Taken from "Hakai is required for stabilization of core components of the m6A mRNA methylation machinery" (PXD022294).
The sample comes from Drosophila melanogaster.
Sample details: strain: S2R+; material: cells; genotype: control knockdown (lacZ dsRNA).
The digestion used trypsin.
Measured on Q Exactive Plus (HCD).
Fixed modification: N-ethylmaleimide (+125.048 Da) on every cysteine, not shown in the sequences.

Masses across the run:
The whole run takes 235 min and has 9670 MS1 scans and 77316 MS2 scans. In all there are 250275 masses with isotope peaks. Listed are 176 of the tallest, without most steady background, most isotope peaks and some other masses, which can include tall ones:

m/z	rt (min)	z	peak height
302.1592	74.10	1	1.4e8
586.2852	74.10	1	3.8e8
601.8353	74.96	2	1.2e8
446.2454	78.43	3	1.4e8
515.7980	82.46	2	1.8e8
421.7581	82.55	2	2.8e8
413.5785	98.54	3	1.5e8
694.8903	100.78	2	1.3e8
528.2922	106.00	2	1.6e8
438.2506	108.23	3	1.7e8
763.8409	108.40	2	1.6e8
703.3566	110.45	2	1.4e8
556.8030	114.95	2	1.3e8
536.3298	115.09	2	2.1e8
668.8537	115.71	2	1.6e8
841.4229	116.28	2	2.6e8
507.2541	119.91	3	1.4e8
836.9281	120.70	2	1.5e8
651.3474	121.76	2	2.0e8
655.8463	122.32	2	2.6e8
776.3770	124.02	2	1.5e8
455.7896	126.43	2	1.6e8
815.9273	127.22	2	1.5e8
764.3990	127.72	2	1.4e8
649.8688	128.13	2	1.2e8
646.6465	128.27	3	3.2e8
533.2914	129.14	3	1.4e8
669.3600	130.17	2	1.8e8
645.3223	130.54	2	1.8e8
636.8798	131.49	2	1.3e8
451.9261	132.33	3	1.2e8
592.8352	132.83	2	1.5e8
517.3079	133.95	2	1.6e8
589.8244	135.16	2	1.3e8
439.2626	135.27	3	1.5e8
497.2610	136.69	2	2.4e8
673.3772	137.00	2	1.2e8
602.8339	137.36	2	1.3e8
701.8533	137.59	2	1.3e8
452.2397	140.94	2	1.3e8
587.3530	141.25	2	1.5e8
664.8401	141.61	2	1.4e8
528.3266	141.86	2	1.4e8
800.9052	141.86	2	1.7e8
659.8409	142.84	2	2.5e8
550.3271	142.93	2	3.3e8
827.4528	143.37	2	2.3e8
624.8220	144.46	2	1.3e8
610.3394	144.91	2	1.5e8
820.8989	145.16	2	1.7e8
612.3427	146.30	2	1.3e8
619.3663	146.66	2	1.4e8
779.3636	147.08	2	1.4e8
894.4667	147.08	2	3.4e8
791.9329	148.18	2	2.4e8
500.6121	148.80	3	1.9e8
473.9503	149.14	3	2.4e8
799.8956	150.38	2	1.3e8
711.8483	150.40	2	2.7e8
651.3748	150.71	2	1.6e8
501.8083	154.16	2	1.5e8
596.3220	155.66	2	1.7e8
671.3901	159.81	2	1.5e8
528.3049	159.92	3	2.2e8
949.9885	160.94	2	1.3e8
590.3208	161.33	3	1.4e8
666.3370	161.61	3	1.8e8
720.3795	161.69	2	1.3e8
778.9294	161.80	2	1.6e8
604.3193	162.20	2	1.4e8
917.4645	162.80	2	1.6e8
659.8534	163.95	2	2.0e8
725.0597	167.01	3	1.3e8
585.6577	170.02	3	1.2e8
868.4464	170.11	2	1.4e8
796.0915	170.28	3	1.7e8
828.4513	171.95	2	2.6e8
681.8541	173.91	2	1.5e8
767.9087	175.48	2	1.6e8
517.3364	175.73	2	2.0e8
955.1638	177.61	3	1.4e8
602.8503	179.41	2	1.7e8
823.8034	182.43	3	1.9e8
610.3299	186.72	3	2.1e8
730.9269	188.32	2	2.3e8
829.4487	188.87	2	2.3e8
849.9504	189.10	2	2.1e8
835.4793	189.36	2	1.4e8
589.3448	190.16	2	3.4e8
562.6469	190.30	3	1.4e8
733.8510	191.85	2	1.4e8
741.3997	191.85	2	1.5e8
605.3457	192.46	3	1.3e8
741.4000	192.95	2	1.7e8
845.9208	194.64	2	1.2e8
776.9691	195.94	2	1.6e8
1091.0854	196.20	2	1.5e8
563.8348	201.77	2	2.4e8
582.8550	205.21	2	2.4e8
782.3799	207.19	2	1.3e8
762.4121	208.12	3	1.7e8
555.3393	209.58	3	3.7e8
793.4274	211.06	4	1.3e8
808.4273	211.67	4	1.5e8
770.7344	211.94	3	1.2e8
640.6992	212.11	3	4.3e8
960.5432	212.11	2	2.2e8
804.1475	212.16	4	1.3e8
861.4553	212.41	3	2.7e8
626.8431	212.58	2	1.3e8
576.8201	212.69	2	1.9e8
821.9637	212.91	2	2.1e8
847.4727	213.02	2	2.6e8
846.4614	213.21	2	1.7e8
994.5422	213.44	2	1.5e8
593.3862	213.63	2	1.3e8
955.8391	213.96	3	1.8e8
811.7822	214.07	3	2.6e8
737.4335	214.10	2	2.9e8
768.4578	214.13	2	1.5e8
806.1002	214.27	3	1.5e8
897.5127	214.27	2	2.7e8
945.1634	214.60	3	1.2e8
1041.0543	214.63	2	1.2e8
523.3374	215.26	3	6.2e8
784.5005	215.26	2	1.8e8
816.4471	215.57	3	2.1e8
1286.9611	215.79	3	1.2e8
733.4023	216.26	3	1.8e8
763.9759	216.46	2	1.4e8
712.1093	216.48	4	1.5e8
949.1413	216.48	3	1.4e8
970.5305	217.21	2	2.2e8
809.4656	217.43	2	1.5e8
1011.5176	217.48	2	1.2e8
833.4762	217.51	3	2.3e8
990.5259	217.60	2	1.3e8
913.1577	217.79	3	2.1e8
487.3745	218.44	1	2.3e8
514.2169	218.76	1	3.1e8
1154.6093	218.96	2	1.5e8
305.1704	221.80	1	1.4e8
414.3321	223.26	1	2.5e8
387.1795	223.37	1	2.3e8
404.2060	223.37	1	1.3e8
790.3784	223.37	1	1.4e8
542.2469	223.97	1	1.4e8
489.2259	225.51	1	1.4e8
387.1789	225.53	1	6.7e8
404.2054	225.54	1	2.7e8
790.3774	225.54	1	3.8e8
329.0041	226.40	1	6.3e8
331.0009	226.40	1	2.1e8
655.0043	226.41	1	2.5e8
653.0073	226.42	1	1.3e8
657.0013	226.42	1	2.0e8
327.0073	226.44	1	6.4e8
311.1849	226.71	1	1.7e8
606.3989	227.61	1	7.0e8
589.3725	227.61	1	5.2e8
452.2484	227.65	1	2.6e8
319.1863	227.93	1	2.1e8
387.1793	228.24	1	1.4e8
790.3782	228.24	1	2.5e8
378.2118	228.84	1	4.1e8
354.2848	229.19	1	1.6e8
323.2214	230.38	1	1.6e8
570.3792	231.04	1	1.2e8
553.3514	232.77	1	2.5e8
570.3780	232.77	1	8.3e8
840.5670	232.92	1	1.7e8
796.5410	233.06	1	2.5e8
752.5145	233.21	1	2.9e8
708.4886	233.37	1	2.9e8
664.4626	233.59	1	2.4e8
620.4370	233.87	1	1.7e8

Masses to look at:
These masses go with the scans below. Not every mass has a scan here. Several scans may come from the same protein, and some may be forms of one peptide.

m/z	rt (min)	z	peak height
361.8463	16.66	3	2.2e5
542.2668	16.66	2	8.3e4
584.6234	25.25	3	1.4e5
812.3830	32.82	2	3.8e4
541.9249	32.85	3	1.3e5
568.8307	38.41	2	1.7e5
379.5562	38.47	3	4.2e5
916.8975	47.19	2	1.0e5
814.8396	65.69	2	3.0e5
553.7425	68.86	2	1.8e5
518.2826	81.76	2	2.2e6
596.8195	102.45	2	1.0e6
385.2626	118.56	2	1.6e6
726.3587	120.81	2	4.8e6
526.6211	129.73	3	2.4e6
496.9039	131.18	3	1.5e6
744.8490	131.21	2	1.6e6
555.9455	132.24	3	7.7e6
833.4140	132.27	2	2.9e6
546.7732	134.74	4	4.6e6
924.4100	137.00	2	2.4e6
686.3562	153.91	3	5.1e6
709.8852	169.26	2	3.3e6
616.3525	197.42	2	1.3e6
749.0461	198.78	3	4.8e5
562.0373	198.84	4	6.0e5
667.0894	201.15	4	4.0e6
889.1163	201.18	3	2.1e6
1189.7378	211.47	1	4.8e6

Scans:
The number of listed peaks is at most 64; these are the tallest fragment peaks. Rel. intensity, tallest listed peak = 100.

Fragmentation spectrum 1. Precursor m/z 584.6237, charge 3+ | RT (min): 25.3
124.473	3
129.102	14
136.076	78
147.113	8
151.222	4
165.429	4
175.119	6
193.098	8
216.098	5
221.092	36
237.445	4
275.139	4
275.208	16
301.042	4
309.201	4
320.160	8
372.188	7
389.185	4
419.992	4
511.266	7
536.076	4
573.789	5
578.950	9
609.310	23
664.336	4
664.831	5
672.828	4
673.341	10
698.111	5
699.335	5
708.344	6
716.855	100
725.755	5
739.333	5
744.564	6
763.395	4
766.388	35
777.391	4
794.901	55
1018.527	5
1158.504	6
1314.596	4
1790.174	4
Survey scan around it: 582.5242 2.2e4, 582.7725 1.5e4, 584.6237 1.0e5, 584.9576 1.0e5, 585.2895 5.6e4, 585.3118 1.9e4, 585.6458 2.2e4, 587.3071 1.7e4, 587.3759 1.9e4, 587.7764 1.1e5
Identified fragments: 147.113 [y1] | 275.208 [y2] | 573.789 [y9++] | 609.310 [y10++] | 673.341 [y11++] | 716.855 [y12++] | 766.388 [y13++] | 511.266 [y13+++] | 794.901 [y14++] | 221.092 [b2] | 320.160 [b3] | 739.333 [b13++] | 129.102 [y1-H2O] | 664.336 [y11-H2O++] | 664.831 [y11-NH3++] | 708.344 [y12-NH3++] | 389.185 [b4-H2O] | 193.098 [a2] | 578.950 [prec-NH3+++] | 216.098 [int SQ] | 372.188 [int QDK] | 136.076 [Y immonium]
Sequence: YGVSQAQEQDKQDKK
Estimated confidence: 0.99

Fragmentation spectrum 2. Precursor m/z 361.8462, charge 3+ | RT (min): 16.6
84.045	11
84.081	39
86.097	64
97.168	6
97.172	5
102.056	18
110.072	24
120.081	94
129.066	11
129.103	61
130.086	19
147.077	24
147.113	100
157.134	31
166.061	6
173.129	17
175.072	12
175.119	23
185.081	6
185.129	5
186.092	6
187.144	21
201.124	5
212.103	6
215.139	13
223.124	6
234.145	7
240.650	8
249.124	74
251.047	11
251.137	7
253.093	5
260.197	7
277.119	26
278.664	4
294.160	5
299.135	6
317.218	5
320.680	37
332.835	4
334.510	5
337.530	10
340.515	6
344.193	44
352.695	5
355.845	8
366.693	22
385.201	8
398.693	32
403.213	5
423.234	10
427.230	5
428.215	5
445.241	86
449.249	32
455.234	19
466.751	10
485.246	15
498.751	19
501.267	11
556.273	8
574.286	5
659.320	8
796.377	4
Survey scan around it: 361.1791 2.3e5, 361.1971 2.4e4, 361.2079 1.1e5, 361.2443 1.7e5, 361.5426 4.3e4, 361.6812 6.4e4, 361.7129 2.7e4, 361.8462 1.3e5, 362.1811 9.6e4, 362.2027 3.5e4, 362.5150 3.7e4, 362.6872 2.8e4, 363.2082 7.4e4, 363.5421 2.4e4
Identified fragments: 147.113 [y1] | 260.197 [y2] | 659.320 [y5] | 796.377 [y6] | 398.693 [y6++] | 455.234 [y7++] | 498.751 [y8++] | 332.835 [y8+++] | 175.072 [b2] | 129.103 [y1-H2O] | 130.086 [y1-NH3] | 366.693 [y6-CH4SO++] | 423.234 [y7-CH4SO++] | 466.751 [y8-CH4SO++] | 147.077 [a2] | 340.515 [prec-CH4SO+++] | 355.845 [prec-H2O+++] | 84.081 [K-NH3 immonium] | 86.097 [L/I immonium] | 110.072 [H immonium]
Sequence: SSIHDM[Oxidation]HLK
Estimated confidence: 0.99

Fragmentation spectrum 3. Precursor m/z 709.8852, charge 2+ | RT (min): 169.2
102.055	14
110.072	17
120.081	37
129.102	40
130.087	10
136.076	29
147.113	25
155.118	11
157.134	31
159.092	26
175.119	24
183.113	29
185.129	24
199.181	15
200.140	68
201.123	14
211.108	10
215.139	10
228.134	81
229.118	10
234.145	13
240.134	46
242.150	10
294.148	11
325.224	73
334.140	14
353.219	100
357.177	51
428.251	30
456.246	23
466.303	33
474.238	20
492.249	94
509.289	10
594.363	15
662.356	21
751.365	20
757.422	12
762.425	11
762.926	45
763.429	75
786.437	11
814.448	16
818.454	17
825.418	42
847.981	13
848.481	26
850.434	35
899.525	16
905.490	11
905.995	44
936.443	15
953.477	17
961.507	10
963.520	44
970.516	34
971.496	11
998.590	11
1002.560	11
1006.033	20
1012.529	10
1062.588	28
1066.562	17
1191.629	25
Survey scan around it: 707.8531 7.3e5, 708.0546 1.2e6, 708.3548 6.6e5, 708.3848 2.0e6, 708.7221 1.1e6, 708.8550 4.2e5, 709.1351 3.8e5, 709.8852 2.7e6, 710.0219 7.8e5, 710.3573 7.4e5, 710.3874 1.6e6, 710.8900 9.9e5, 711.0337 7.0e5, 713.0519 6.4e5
Identified fragments: 147.113 [y1] | 234.145 [y2] | 751.365 [y6] | 850.434 [y7] | 963.520 [y8] | 1062.588 [y9] | 1191.629 [y10] | 228.134 [b2] | 357.177 [b3] | 456.246 [b4] | 129.102 [y1-H2O] | 130.087 [y1-NH3] | 786.437 [y7-CH4SO] | 899.525 [y8-CH4SO] | 998.590 [y9-CH4SO] | 211.108 [b2-NH3] | 200.140 [a2] | 428.251 [a4] | 102.055 [E immonium]
Sequence: NLEVLVEM[Oxidation]QLSK
Estimated confidence: 0.90

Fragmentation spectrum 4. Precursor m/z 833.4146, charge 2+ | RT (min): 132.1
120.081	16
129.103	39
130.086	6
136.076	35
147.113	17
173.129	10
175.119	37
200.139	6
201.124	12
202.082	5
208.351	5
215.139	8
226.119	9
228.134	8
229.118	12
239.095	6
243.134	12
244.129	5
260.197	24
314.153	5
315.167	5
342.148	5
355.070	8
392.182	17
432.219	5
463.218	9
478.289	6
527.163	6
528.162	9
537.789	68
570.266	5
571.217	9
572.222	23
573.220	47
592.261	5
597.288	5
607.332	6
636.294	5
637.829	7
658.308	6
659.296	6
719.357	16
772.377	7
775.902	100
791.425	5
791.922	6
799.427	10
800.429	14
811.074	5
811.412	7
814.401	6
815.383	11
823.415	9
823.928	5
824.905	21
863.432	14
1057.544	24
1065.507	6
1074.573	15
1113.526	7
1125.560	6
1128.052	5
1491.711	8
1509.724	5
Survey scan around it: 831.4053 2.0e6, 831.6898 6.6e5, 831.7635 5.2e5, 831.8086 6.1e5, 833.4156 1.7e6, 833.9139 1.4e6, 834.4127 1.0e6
Identified fragments: 175.119 [y1] | 478.289 [y3] | 607.332 [y4] | 1074.573 [y8] | 537.789 [y8++] | 637.829 [y10++] | 719.357 [y11++] | 775.902 [y12++] | 229.118 [b2] | 392.182 [b3] | 463.218 [b4] | 592.261 [b5] | 1491.711 [b12] | 1057.544 [y8-NH3] | 201.124 [a2] | 824.905 [prec-NH3++] | 215.139 [int LE-CO] | 226.119 [int PQ] | 243.134 [int LE] | 597.288 [int PQLEE] | 120.081 [F immonium] | 136.076 [Y immonium]
Sequence: DLYAEPQLEEFRR
Estimated confidence: 0.99

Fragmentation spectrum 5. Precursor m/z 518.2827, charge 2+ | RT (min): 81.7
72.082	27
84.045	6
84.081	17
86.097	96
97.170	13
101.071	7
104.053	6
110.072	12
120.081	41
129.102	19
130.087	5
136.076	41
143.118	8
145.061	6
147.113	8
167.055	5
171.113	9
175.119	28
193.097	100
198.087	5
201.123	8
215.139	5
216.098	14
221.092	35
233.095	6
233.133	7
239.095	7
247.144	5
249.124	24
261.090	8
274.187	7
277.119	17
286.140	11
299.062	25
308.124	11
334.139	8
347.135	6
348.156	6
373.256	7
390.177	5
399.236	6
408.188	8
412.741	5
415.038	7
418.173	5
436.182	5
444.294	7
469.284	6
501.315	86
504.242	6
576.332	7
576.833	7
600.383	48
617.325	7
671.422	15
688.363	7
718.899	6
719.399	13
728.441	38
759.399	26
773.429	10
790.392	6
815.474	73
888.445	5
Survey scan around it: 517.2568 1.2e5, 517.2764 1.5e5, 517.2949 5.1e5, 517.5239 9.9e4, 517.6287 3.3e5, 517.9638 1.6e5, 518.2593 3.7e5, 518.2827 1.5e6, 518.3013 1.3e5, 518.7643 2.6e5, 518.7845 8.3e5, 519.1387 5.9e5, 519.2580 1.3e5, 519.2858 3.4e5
Identified fragments: 175.119 [y1] | 274.187 [y2] | 373.256 [y3] | 444.294 [y4] | 501.315 [y5] | 600.383 [y6] | 671.422 [y7] | 728.441 [y8] | 815.474 [y9] | 221.092 [b2] | 308.124 [b3] | 436.182 [b5] | 399.236 [y9-H2O++] | 347.135 [b4-H2O] | 418.173 [b5-H2O] | 193.097 [a2] | 408.188 [a5] | 143.118 [int AV-CO] | 145.061 [int SG] | 171.113 [int AV] | 198.087 [int SGA-H2O] | 216.098 [int SGA] | 72.082 [V immonium] | 136.076 [Y immonium]
Sequence: GYSGAVGAVVR
Estimated confidence: 0.99

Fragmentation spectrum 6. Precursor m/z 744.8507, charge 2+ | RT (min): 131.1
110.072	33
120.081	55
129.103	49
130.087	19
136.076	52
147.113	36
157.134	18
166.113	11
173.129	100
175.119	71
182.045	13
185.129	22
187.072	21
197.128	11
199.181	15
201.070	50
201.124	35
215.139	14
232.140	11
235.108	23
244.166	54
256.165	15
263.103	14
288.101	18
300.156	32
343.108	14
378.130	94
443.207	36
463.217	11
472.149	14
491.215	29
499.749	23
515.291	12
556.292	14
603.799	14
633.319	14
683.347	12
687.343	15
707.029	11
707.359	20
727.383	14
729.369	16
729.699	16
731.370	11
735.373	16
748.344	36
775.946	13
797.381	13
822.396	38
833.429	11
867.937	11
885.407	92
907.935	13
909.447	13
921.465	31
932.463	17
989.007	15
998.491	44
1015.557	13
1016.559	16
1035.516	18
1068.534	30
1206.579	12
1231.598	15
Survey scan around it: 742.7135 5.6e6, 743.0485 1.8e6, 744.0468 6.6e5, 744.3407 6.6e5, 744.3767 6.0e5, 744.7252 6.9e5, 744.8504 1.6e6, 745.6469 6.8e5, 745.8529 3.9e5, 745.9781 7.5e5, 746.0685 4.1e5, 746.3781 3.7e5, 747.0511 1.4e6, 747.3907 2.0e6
Identified fragments: 175.119 [y1] | 633.319 [y5] | 748.344 [y6] | 885.407 [y7] | 443.207 [y7++] | 998.491 [y8] | 499.749 [y8++] | 556.292 [y9++] | 687.343 [y11++] | 263.103 [b2] | 378.130 [b3] | 491.215 [b4] | 235.108 [a2] | 463.217 [a4] | 110.072 [H immonium] | 120.081 [F immonium]
Sequence: DFDIIHDEEISR
Estimated confidence: 0.99

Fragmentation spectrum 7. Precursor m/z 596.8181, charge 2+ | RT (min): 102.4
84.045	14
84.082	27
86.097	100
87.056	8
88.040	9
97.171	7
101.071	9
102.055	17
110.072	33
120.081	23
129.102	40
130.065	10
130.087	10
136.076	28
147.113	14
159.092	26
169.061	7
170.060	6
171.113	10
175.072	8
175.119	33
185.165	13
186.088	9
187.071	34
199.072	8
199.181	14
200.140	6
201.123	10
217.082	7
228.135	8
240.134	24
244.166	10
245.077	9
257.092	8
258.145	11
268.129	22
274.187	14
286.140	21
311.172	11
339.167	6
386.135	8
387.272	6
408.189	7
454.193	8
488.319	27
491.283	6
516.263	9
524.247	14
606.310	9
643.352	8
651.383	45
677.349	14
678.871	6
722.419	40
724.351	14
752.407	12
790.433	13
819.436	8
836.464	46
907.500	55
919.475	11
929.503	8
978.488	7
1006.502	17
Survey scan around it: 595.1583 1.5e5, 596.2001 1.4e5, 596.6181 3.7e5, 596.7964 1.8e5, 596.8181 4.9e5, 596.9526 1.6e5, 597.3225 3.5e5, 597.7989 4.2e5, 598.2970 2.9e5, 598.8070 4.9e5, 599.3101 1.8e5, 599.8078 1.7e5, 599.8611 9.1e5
Identified fragments: 175.119 [y1] | 274.187 [y2] | 387.272 [y3] | 488.319 [y4] | 651.383 [y5] | 722.419 [y6] | 836.464 [y7] | 907.500 [y8] | 187.071 [b2] | 286.140 [b3] | 819.436 [y7-NH3] | 169.061 [b2-H2O] | 268.129 [b3-H2O] | 339.167 [b4-H2O] | 454.193 [b5-NH3] | 524.247 [b6-H2O] | 102.055 [a1] | 258.145 [a3] | 171.113 [int VA] | 186.088 [int AN] | 228.135 [int GVA] | 84.045 [E-H2O immonium] | 86.097 [L/I immonium] | 87.056 [N immonium] | 136.076 [Y immonium]
Sequence: EGVANAYTIVR
Estimated confidence: 0.99

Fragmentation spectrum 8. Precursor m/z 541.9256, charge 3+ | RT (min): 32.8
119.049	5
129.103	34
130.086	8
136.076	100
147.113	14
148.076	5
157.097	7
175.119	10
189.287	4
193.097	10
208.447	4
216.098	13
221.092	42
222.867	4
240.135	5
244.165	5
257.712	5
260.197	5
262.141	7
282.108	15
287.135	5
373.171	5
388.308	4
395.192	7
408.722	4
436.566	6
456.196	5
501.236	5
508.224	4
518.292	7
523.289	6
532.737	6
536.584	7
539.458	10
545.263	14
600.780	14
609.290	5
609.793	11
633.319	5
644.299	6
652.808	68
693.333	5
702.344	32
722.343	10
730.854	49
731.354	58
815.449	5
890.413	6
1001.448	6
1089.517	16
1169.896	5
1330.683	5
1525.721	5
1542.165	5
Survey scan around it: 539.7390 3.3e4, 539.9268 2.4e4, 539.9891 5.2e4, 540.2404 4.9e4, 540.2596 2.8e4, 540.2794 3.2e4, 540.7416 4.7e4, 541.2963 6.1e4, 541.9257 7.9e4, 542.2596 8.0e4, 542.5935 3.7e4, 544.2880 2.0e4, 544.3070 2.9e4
Relative to scan 1, this peptide measures about 128.09 Da lighter. The peaks in common include that scan's b2 and y1. Moved by the same mass, divided by the ion's charge: scan 1's y10++ to 545.263 (y9++ here), y11++ to 609.290 (y10++ here), y12++ to 652.808 (y11++ here), y13++ to 702.344 (y12++ here), y14++ to 730.854 (y13++ here).
Identified fragments: 147.113 [y1] | 262.141 [y2] | 518.292 [y4] | 633.319 [y5] | 890.413 [y7] | 1089.517 [y9] | 545.263 [y9++] | 609.290 [y10++] | 652.808 [y11++] | 702.344 [y12++] | 730.854 [y13++] | 221.092 [b2] | 129.103 [y1-H2O] | 130.086 [y1-NH3] | 373.171 [y3-NH3] | 1001.448 [y8-NH3] | 600.780 [y10-NH3++] | 644.299 [y11-NH3++] | 693.333 [y12-H2O++] | 722.343 [y13-NH3++] | 193.097 [a2] | 157.097 [int GV] | 216.098 [int SQ] | 287.135 [int SQA] | 136.076 [Y immonium] | 731.354 [y13++ isotope]
Sequence: YGVSQAQEQDKQDK
Estimated confidence: 0.99

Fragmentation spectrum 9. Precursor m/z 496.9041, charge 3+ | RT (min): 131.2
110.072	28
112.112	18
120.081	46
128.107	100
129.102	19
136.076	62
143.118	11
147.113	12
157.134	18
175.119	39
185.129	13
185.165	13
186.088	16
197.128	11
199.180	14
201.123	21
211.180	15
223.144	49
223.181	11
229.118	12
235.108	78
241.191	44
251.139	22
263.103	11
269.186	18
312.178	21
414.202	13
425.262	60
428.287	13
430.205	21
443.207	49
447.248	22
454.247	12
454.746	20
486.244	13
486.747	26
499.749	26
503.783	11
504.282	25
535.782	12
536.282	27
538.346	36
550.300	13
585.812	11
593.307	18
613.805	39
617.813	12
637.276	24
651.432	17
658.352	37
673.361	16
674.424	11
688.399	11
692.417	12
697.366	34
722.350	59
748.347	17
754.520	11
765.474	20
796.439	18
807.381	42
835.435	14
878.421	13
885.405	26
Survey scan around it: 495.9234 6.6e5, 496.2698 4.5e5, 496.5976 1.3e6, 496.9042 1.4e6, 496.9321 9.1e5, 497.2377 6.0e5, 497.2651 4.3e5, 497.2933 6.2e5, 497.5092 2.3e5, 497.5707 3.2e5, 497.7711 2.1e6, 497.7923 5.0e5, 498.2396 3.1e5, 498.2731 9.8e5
Same neutral mass as scan 6, in a different charge state and at about the same time. The peaks in common include scan 6's b2, y1, y6, y7, y7++ and y8++.
Identified fragments: 175.119 [y1] | 504.282 [y4] | 748.347 [y6] | 885.405 [y7] | 443.207 [y7++] | 499.749 [y8++] | 613.805 [y10++] | 263.103 [b2] | 235.108 [a2] | 110.072 [H immonium] | 120.081 [F immonium]
Sequence: DFDIIHDEEISR
Estimated confidence: 0.99

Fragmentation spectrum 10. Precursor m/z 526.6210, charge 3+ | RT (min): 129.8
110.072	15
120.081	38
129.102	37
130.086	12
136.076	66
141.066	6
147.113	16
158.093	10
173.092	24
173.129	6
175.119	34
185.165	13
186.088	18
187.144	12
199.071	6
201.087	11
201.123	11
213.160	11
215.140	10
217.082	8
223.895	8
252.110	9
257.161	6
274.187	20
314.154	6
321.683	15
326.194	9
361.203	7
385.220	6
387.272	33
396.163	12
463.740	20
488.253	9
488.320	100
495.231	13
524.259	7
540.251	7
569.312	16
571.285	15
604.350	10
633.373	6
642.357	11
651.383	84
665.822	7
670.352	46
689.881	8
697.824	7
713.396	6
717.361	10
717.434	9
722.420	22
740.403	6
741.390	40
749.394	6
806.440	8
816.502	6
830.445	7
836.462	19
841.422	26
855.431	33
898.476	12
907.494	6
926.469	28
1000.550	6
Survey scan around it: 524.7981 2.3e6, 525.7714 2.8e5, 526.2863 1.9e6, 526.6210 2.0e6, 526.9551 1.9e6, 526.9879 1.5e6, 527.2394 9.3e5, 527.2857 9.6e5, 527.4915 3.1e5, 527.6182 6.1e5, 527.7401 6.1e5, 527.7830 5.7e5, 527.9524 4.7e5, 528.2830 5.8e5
Identified fragments: 175.119 [y1] | 274.187 [y2] | 387.272 [y3] | 488.320 [y4] | 651.383 [y5] | 326.194 [y5++] | 722.420 [y6] | 836.462 [y7] | 907.494 [y8] | 385.220 [b3] | 571.285 [b5] | 670.352 [b6] | 741.390 [b7] | 855.431 [b8] | 926.469 [b9] | 463.740 [b9++] | 158.093 [y1-NH3] | 257.161 [y2-NH3] | 633.373 [y5-H2O] | 201.123 [a2] | 642.357 [a6] | 713.396 [a7] | 898.476 [a9] | 185.165 [int IV-CO] | 186.088 [int AN] | 187.144 [int TI-CO] | 213.160 [int IV] | 215.140 [int TI] | 136.076 [Y immonium]
Sequence: DLREGVANAYTIVR selected as M+1
Estimated confidence: 0.99

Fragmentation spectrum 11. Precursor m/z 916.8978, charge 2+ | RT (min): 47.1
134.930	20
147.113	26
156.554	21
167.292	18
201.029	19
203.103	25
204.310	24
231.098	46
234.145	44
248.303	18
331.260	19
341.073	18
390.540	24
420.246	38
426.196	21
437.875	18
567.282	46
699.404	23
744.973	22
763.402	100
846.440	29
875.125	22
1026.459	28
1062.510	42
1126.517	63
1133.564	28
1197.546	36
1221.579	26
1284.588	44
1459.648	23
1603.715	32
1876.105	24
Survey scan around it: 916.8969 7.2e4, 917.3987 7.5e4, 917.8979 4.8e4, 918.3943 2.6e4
Identified fragments: 147.113 [y1] | 234.145 [y2] | 420.246 [y4] | 567.282 [y5] | 763.402 [y7] | 1126.517 [y10] | 1197.546 [y11] | 1284.588 [y12] | 231.098 [b2] | 699.404 [y7-CH4SO] | 846.440 [y8-CH4SO] | 1062.510 [y10-CH4SO] | 203.103 [a2]
Sequence: TEGSSSSATDM[Oxidation]PVM[Oxidation]SVSK
Estimated confidence: 0.99

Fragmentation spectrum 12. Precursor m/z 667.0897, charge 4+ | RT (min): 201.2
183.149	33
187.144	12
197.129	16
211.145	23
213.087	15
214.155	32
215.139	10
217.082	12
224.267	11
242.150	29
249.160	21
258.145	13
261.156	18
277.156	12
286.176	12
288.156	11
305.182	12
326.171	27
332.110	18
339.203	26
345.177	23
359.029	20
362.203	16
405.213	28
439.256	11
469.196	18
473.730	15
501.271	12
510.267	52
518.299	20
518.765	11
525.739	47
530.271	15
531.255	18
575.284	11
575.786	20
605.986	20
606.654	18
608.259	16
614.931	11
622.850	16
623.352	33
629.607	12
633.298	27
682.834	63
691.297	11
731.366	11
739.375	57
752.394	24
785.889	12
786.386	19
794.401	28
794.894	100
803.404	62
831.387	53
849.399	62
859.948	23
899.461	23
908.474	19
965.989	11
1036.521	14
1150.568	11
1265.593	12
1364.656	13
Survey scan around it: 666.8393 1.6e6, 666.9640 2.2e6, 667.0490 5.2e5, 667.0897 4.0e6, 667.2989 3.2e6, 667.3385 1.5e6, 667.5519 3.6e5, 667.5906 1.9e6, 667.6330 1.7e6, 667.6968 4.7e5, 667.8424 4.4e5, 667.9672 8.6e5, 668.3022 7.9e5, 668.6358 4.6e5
Identified fragments: 510.267 [y4] | 623.352 [y5] | 752.394 [y6] | 899.461 [y7] | 1036.521 [y8] | 518.765 [y8++] | 1150.568 [y9] | 575.786 [y9++] | 1265.593 [y10] | 633.298 [y10++] | 1364.656 [y11] | 682.834 [y11++] | 739.375 [y12++] | 803.404 [y13++] | 859.948 [y14++] | 908.474 [y15++] | 605.986 [y15+++] | 965.989 [y16++] | 242.150 [b2] | 405.213 [b3] | 518.299 [b4] | 849.399 [b7] | 258.145 [y2-H2O] | 794.401 [y13-H2O++] | 794.894 [y13-NH3++] | 501.271 [b4-NH3] | 831.387 [b7-H2O] | 214.155 [a2] | 183.149 [int PL-CO] | 211.145 [int PL] | 213.087 [int DP] | 217.082 [int SE] | 249.160 [int IY-CO] | 277.156 [int IY] | 326.171 [int DPL] | 332.110 [int SED] | 339.203 [int PLQ]
Sequence: QIYISEDPLQIVDNHFELPHEK selected as M+1
Estimated confidence: 0.99

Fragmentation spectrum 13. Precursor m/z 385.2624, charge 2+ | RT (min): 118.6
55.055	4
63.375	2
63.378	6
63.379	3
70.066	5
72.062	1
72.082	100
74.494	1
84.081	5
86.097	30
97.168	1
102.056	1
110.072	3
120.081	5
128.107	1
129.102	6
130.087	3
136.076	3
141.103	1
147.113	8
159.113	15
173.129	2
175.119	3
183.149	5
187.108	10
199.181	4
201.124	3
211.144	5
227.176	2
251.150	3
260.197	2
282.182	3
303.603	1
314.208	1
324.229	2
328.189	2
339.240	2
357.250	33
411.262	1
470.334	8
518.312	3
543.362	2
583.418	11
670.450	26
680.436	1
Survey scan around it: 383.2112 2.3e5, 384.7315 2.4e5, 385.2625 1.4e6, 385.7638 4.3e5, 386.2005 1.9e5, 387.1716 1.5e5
Identified fragments: 147.113 [y1] | 260.197 [y2] | 357.250 [y3] | 470.334 [y4] | 583.418 [y5] | 670.450 [y6] | 187.108 [b2] | 129.102 [y1-H2O] | 130.087 [y1-NH3] | 339.240 [y3-H2O] | 282.182 [b3-H2O] | 159.113 [a2] | 173.129 [int SI-CO] | 183.149 [int LP-CO] | 199.181 [int IL-CO] | 201.124 [int SI] | 211.144 [int LP] | 227.176 [int IL] | 314.208 [int SIL] | 324.229 [int ILP] | 411.262 [int SILP] | 70.066 [P immonium] | 72.082 [V immonium] | 84.081 [K-NH3 immonium] | 86.097 [L/I immonium]
Sequence: VSILPIK
Estimated confidence: 0.99

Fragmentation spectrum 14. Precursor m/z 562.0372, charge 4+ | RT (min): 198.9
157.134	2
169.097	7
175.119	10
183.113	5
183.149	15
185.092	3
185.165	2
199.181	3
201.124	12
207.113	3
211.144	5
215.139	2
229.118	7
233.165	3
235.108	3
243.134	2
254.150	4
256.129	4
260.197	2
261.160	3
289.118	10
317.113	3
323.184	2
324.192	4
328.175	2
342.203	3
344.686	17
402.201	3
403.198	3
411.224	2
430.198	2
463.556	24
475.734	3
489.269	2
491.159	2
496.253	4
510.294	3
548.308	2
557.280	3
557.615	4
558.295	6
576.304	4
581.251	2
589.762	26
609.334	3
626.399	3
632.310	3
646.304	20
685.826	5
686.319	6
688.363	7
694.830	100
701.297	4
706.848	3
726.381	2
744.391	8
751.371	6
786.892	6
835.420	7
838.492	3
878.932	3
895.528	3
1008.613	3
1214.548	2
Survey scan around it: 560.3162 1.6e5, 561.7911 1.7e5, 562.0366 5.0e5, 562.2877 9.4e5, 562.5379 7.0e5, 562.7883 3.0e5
Identified fragments: 175.119 [y1] | 688.363 [y5] | 344.686 [y5++] | 402.201 [y6++] | 475.734 [y7++] | 589.762 [y8++] | 646.304 [y9++] | 694.830 [y10++] | 463.556 [y10+++] | 751.371 [y11++] | 786.892 [y12++] | 835.420 [y13++] | 557.280 [y13+++] | 878.932 [y14++] | 229.118 [b2] | 342.203 [b3] | 489.269 [b4] | 576.304 [b5] | 744.391 [b7] | 581.251 [y8-NH3++] | 685.826 [y10-H2O++] | 686.319 [y10-NH3++] | 324.192 [b3-H2O] | 558.295 [b5-H2O] | 726.381 [b7-H2O] | 201.124 [a2] | 548.308 [a5] | 169.097 [int PA] | 183.149 [int LP-CO] | 185.092 [int SP] | 207.113 [int FS-CO] | 211.144 [int LP] | 233.165 [int IF-CO] | 235.108 [int FS] | 256.129 [int SPA] | 261.160 [int IF] | 403.198 [int FSPA] | 491.159 [int CFD] | 701.297 [int PICFD] | 557.615 [y13+++ isotope]
Sequence: EVIFSPALPICFDYHGRR
Estimated confidence: 0.99

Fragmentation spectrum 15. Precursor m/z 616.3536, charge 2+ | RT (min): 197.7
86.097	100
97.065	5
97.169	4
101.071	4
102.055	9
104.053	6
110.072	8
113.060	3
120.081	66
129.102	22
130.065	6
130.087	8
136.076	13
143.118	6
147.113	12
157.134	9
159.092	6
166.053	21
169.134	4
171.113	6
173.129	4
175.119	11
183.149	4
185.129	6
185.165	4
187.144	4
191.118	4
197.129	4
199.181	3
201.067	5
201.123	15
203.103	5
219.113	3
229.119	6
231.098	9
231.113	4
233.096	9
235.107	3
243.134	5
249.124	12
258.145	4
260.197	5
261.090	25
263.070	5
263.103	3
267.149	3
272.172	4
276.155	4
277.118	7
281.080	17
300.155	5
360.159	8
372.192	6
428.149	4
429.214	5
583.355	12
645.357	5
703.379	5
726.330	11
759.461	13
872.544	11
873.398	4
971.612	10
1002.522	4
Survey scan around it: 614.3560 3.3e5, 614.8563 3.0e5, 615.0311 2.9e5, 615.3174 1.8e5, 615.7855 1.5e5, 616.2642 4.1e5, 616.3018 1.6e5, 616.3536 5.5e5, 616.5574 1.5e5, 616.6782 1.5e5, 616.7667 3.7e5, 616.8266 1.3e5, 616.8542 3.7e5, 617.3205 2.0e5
Identified fragments: 147.113 [y1] | 260.197 [y2] | 759.461 [y7] | 872.544 [y8] | 971.612 [y9] | 261.090 [b2] | 360.159 [b3] | 129.102 [y1-H2O] | 130.087 [y1-NH3] | 233.096 [a2] | 300.155 [int VAE] | 86.097 [L/I immonium] | 102.055 [E immonium] | 104.053 [M immonium]
Sequence: MEVLSLVAEIK
Estimated confidence: 0.99

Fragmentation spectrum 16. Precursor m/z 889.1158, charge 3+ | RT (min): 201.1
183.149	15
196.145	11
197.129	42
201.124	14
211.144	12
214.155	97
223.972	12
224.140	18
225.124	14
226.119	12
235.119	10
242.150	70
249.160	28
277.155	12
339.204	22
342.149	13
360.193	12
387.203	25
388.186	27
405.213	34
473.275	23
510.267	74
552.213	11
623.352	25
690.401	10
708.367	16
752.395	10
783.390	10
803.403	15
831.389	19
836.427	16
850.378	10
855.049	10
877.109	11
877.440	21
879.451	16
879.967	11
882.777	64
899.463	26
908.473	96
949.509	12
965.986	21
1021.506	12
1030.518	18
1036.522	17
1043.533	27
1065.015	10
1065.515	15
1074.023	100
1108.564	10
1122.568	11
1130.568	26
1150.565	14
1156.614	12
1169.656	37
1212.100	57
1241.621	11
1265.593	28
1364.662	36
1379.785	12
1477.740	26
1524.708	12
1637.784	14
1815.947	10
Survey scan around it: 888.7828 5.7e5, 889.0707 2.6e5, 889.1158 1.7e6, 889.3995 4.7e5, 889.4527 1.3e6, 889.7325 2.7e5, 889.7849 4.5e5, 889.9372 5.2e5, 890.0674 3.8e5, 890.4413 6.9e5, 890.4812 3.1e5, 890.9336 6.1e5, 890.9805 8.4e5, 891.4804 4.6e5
Identified fragments: 510.267 [y4] | 623.352 [y5] | 752.395 [y6] | 899.463 [y7] | 1036.522 [y8] | 1150.565 [y9] | 1265.593 [y10] | 1364.662 [y11] | 1477.740 [y12] | 803.403 [y13++] | 1815.947 [y15] | 908.473 [y15++] | 965.986 [y16++] | 1030.518 [y17++] | 1074.023 [y18++] | 1130.568 [y19++] | 1212.100 [y20++] | 242.150 [b2] | 405.213 [b3] | 1021.506 [b17++] | 1065.015 [y18-H2O++] | 1065.515 [y18-NH3++] | 224.140 [b2-H2O] | 225.124 [b2-NH3] | 387.203 [b3-H2O] | 388.186 [b3-NH3] | 831.389 [b7-H2O] | 214.155 [a2] | 882.777 [prec-H2O+++] | 183.149 [int PL-CO] | 201.124 [int IS] | 211.144 [int PL] | 235.119 [int PH] | 249.160 [int IY-CO] | 277.155 [int IY] | 339.204 [int PLQ]
Sequence: QIYISEDPLQIVDNHFELPHEK selected as M+1
Estimated confidence: 0.99

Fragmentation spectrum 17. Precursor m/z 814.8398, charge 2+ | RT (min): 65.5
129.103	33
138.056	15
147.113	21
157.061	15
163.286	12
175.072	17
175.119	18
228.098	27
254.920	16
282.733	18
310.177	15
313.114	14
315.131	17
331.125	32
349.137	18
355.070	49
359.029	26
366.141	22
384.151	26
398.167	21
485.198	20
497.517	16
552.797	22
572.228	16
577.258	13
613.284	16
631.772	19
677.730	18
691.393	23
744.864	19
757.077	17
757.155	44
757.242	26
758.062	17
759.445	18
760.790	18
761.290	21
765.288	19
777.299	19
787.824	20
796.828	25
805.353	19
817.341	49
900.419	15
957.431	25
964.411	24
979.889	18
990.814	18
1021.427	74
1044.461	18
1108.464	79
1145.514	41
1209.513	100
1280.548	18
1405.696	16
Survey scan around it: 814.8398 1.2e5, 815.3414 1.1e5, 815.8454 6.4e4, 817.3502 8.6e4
Identified fragments: 147.113 [y1] | 310.177 [y2] | 613.284 [y5] | 817.341 [y7] | 964.411 [y8] | 1021.427 [y9] | 1108.464 [y10] | 1209.513 [y11] | 1280.548 [y12] | 175.072 [b2] | 349.137 [b4] | 129.103 [y1-H2O] | 957.431 [y9-CH4SO] | 1044.461 [y10-CH4SO] | 1145.514 [y11-CH4SO] | 631.772 [y12-H2O++] | 157.061 [b2-H2O] | 331.125 [b4-H2O]
Sequence: SSSSATSGFGM[Oxidation]SDTYK
Estimated confidence: 0.99

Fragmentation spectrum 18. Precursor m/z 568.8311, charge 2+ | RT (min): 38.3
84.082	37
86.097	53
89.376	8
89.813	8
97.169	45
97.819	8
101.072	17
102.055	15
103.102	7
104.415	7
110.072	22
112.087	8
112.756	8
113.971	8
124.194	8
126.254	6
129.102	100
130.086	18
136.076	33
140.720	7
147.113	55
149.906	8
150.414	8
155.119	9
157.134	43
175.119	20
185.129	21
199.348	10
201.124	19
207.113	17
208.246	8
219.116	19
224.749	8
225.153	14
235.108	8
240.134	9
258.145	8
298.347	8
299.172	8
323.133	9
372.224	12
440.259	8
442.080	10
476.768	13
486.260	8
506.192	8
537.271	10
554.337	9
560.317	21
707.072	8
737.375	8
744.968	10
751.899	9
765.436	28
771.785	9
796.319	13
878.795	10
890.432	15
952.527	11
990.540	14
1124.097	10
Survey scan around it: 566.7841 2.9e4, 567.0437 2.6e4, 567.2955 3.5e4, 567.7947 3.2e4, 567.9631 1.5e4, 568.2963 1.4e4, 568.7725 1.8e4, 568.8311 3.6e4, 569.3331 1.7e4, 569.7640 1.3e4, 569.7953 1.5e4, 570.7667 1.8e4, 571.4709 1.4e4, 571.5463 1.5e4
Identified fragments: 147.113 [y1] | 372.224 [y3] | 486.260 [y4] | 952.527 [y8] | 476.768 [y8++] | 185.129 [b2] | 299.172 [b3] | 554.337 [b5] | 765.436 [b7] | 990.540 [b9] | 129.102 [y1-H2O] | 130.086 [y1-NH3] | 258.145 [y2-NH3] | 157.134 [a2] | 560.317 [prec-NH3++] | 84.082 [K-NH3 immonium] | 86.097 [L/I immonium] | 101.072 [Q immonium] | 112.087 [R-NH3 immonium]
Sequence: ALNVRPNPQK
Estimated confidence: 0.99

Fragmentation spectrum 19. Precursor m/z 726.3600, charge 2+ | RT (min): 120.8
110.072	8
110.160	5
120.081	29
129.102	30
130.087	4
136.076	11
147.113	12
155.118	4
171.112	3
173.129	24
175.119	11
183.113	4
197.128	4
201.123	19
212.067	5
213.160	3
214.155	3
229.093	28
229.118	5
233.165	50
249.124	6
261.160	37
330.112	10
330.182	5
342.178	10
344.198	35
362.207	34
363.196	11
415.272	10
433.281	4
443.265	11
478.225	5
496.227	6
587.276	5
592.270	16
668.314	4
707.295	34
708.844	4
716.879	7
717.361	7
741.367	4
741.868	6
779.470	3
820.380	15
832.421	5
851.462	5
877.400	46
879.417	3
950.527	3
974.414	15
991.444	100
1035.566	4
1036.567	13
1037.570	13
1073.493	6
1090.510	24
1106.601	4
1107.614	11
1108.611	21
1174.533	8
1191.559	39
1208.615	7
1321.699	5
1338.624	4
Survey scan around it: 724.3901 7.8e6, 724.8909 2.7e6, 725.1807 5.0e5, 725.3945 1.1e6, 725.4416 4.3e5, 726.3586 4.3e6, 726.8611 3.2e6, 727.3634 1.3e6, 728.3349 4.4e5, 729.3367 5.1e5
Identified fragments: 175.119 [y1] | 363.196 [y3] | 478.225 [y4] | 592.270 [y5] | 707.295 [y6] | 820.380 [y7] | 877.400 [y8] | 991.444 [y9] | 496.227 [y9++] | 1090.510 [y10] | 1191.559 [y11] | 1338.624 [y12] | 261.160 [b2] | 362.207 [b3] | 974.414 [y9-NH3] | 1073.493 [y10-NH3] | 1174.533 [y11-NH3] | 587.276 [y11-H2O++] | 344.198 [b3-H2O] | 443.265 [b4-H2O] | 233.165 [a2] | 717.361 [prec-H2O++] | 171.112 [int GL] | 173.129 [int TV-CO] | 183.113 [int TV-H2O] | 201.123 [int TV] | 229.118 [int LD] | 249.124 [int FT] | 120.081 [F immonium]
Sequence: LFTVNGLDNDSTR
Estimated confidence: 0.99

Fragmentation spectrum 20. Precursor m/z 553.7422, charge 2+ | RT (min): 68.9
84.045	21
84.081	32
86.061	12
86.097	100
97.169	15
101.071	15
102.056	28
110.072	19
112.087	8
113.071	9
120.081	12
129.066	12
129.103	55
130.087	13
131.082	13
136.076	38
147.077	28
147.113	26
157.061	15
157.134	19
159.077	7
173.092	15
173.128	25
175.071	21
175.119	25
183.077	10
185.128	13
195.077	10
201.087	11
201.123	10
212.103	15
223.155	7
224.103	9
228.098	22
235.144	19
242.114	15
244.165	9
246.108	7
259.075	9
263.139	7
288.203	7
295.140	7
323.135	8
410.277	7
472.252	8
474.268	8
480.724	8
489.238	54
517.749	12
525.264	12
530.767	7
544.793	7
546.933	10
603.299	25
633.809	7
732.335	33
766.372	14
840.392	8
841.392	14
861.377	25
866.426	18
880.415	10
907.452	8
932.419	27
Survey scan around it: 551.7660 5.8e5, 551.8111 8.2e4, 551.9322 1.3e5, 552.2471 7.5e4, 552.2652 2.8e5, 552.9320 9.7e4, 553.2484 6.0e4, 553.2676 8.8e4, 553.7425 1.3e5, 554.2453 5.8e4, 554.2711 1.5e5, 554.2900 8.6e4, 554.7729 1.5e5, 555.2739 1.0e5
Identified fragments: 175.119 [y1] | 288.203 [y2] | 732.335 [y5] | 861.377 [y6] | 932.419 [y7] | 175.071 [b2] | 246.108 [b3] | 157.061 [b2-H2O] | 228.098 [b3-H2O] | 147.077 [a2] | 84.045 [E-H2O immonium] | 86.097 [L/I immonium] | 102.056 [E immonium] | 112.087 [R-NH3 immonium]
Sequence: SSAEECSLR
Estimated confidence: 0.99

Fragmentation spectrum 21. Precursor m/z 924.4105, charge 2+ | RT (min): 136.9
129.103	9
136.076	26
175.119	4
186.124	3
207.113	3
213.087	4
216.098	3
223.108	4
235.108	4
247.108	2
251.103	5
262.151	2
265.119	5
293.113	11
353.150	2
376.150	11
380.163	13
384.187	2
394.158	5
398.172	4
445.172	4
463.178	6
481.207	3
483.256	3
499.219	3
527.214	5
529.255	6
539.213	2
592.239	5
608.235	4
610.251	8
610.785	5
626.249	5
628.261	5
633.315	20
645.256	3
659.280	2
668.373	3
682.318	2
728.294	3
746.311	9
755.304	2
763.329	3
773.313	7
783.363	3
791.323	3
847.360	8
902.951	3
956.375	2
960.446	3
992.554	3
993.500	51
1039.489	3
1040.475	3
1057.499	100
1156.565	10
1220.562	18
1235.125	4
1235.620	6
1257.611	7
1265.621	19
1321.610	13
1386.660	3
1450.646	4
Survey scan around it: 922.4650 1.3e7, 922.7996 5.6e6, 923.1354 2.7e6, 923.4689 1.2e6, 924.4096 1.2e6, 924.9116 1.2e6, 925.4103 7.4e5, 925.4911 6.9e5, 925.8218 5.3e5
Identified fragments: 175.119 [y1] | 262.151 [y2] | 659.280 [y5] | 746.311 [y6] | 847.360 [y7] | 960.446 [y8] | 1057.499 [y9] | 529.255 [y9++] | 1220.562 [y10] | 610.785 [y10++] | 1321.610 [y11] | 1450.646 [y12] | 235.108 [b2] | 398.172 [b3] | 527.214 [b4] | 628.261 [b5] | 791.323 [b6] | 682.318 [y6-CH4SO] | 783.363 [y7-CH4SO] | 993.500 [y9-CH4SO] | 1039.489 [y9-H2O] | 1040.475 [y9-NH3] | 1156.565 [y10-CH4SO] | 1257.611 [y11-CH4SO] | 1386.660 [y12-CH4SO] | 380.163 [b3-H2O] | 610.251 [b5-H2O] | 773.313 [b6-H2O] | 207.113 [a2] | 499.219 [a4] | 763.329 [a6] | 223.108 [int SY-CO] | 247.108 [int TY-H2O] | 251.103 [int SY] | 265.119 [int TY] | 293.113 [int YE] | 376.150 [int YET-H2O] | 394.158 [int YET] | 136.076 [Y immonium]
Sequence: FSYETYPLTSM[Oxidation]YSSR
Estimated confidence: 0.99

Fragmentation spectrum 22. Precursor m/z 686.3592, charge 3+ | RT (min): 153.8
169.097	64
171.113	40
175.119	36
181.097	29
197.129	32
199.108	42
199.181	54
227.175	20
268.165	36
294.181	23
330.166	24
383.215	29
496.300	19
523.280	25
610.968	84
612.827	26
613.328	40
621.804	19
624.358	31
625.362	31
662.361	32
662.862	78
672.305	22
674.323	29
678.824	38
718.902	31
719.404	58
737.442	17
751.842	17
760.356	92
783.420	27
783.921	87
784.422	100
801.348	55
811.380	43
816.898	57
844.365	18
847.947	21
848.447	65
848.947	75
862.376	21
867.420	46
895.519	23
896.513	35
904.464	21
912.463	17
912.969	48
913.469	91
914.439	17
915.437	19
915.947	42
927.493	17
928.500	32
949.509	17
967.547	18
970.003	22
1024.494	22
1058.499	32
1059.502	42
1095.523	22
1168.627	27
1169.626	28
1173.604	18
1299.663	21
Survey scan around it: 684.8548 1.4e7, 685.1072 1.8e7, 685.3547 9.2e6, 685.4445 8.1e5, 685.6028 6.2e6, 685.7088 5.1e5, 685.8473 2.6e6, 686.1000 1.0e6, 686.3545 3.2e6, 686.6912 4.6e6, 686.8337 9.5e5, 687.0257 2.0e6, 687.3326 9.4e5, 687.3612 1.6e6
Identified fragments: 175.119 [y1] | 674.323 [y5] | 811.380 [y6] | 1024.494 [y8] | 1095.523 [y9] | 621.804 [y10++] | 678.824 [y11++] | 760.356 [y12++] | 816.898 [y13++] | 867.420 [y14++] | 915.947 [y15++] | 610.968 [y15+++] | 227.175 [b2] | 751.842 [y12-NH3++] | 199.181 [a2]
Sequence: LLPTIYNFANVHQQQDR
Estimated confidence: 0.99

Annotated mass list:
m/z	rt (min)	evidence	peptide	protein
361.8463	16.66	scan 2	SSIHDM[Oxidation]HLK	Atg2
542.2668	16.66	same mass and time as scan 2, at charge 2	SSIHDM[Oxidation]HLK	Atg2
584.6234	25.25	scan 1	YGVSQAQEQDKQDKK	Atg2
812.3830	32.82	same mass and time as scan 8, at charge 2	YGVSQAQEQDKQDK	Atg2
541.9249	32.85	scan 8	YGVSQAQEQDKQDK	Atg2
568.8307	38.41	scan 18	ALNVRPNPQK	Atg2
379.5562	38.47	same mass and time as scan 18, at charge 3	ALNVRPNPQK	Atg2
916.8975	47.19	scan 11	TEGSSSSATDM[Oxidation]PVM[Oxidation]SVSK	Atg2
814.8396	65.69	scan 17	SSSSATSGFGM[Oxidation]SDTYK	Atg2
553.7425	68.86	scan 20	SSAEECSLR	Atg2
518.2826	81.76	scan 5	GYSGAVGAVVR	Atg2
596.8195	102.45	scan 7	EGVANAYTIVR	Atg2
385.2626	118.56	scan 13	VSILPIK	Atg2
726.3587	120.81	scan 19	LFTVNGLDNDSTR	Atg2
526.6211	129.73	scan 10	DLREGVANAYTIVR selected as M+1	Atg2
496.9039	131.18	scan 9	DFDIIHDEEISR	Atg2
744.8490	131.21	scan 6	DFDIIHDEEISR	Atg2
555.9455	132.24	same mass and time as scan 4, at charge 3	DLYAEPQLEEFRR	Atg2
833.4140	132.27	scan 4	DLYAEPQLEEFRR	Atg2
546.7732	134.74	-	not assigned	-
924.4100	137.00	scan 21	FSYETYPLTSM[Oxidation]YSSR	Atg2
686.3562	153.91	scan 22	LLPTIYNFANVHQQQDR	Atg2
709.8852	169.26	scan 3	NLEVLVEM[Oxidation]QLSK	Atg2
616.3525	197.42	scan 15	MEVLSLVAEIK	Atg2
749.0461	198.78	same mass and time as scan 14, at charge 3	EVIFSPALPICFDYHGRR	Atg2
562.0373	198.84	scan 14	EVIFSPALPICFDYHGRR	Atg2
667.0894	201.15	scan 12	QIYISEDPLQIVDNHFELPHEK selected as M+1	Atg2
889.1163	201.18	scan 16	QIYISEDPLQIVDNHFELPHEK selected as M+1	Atg2
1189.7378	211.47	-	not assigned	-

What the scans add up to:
- Scans 1, 2, 3, 4, 5, 6, 7, 8, 9, 10, 11, 12, 13, 14, 15, 16, 17, 18, 19, 20, 21 and 22: 20 peptides of Autophagy-related protein 2 (Atg2, Q2XXT6). These scans cover residues 810-822, 898-910, 944-960, 963-973, 1125-1133, 1298-1309, 1317-1338, 1380-1410, 1426-1437, 1440-1454, 1498-1523, 1554-1571, 1620-1637, 1797-1810 and 1832-1842 of its 1873 residues.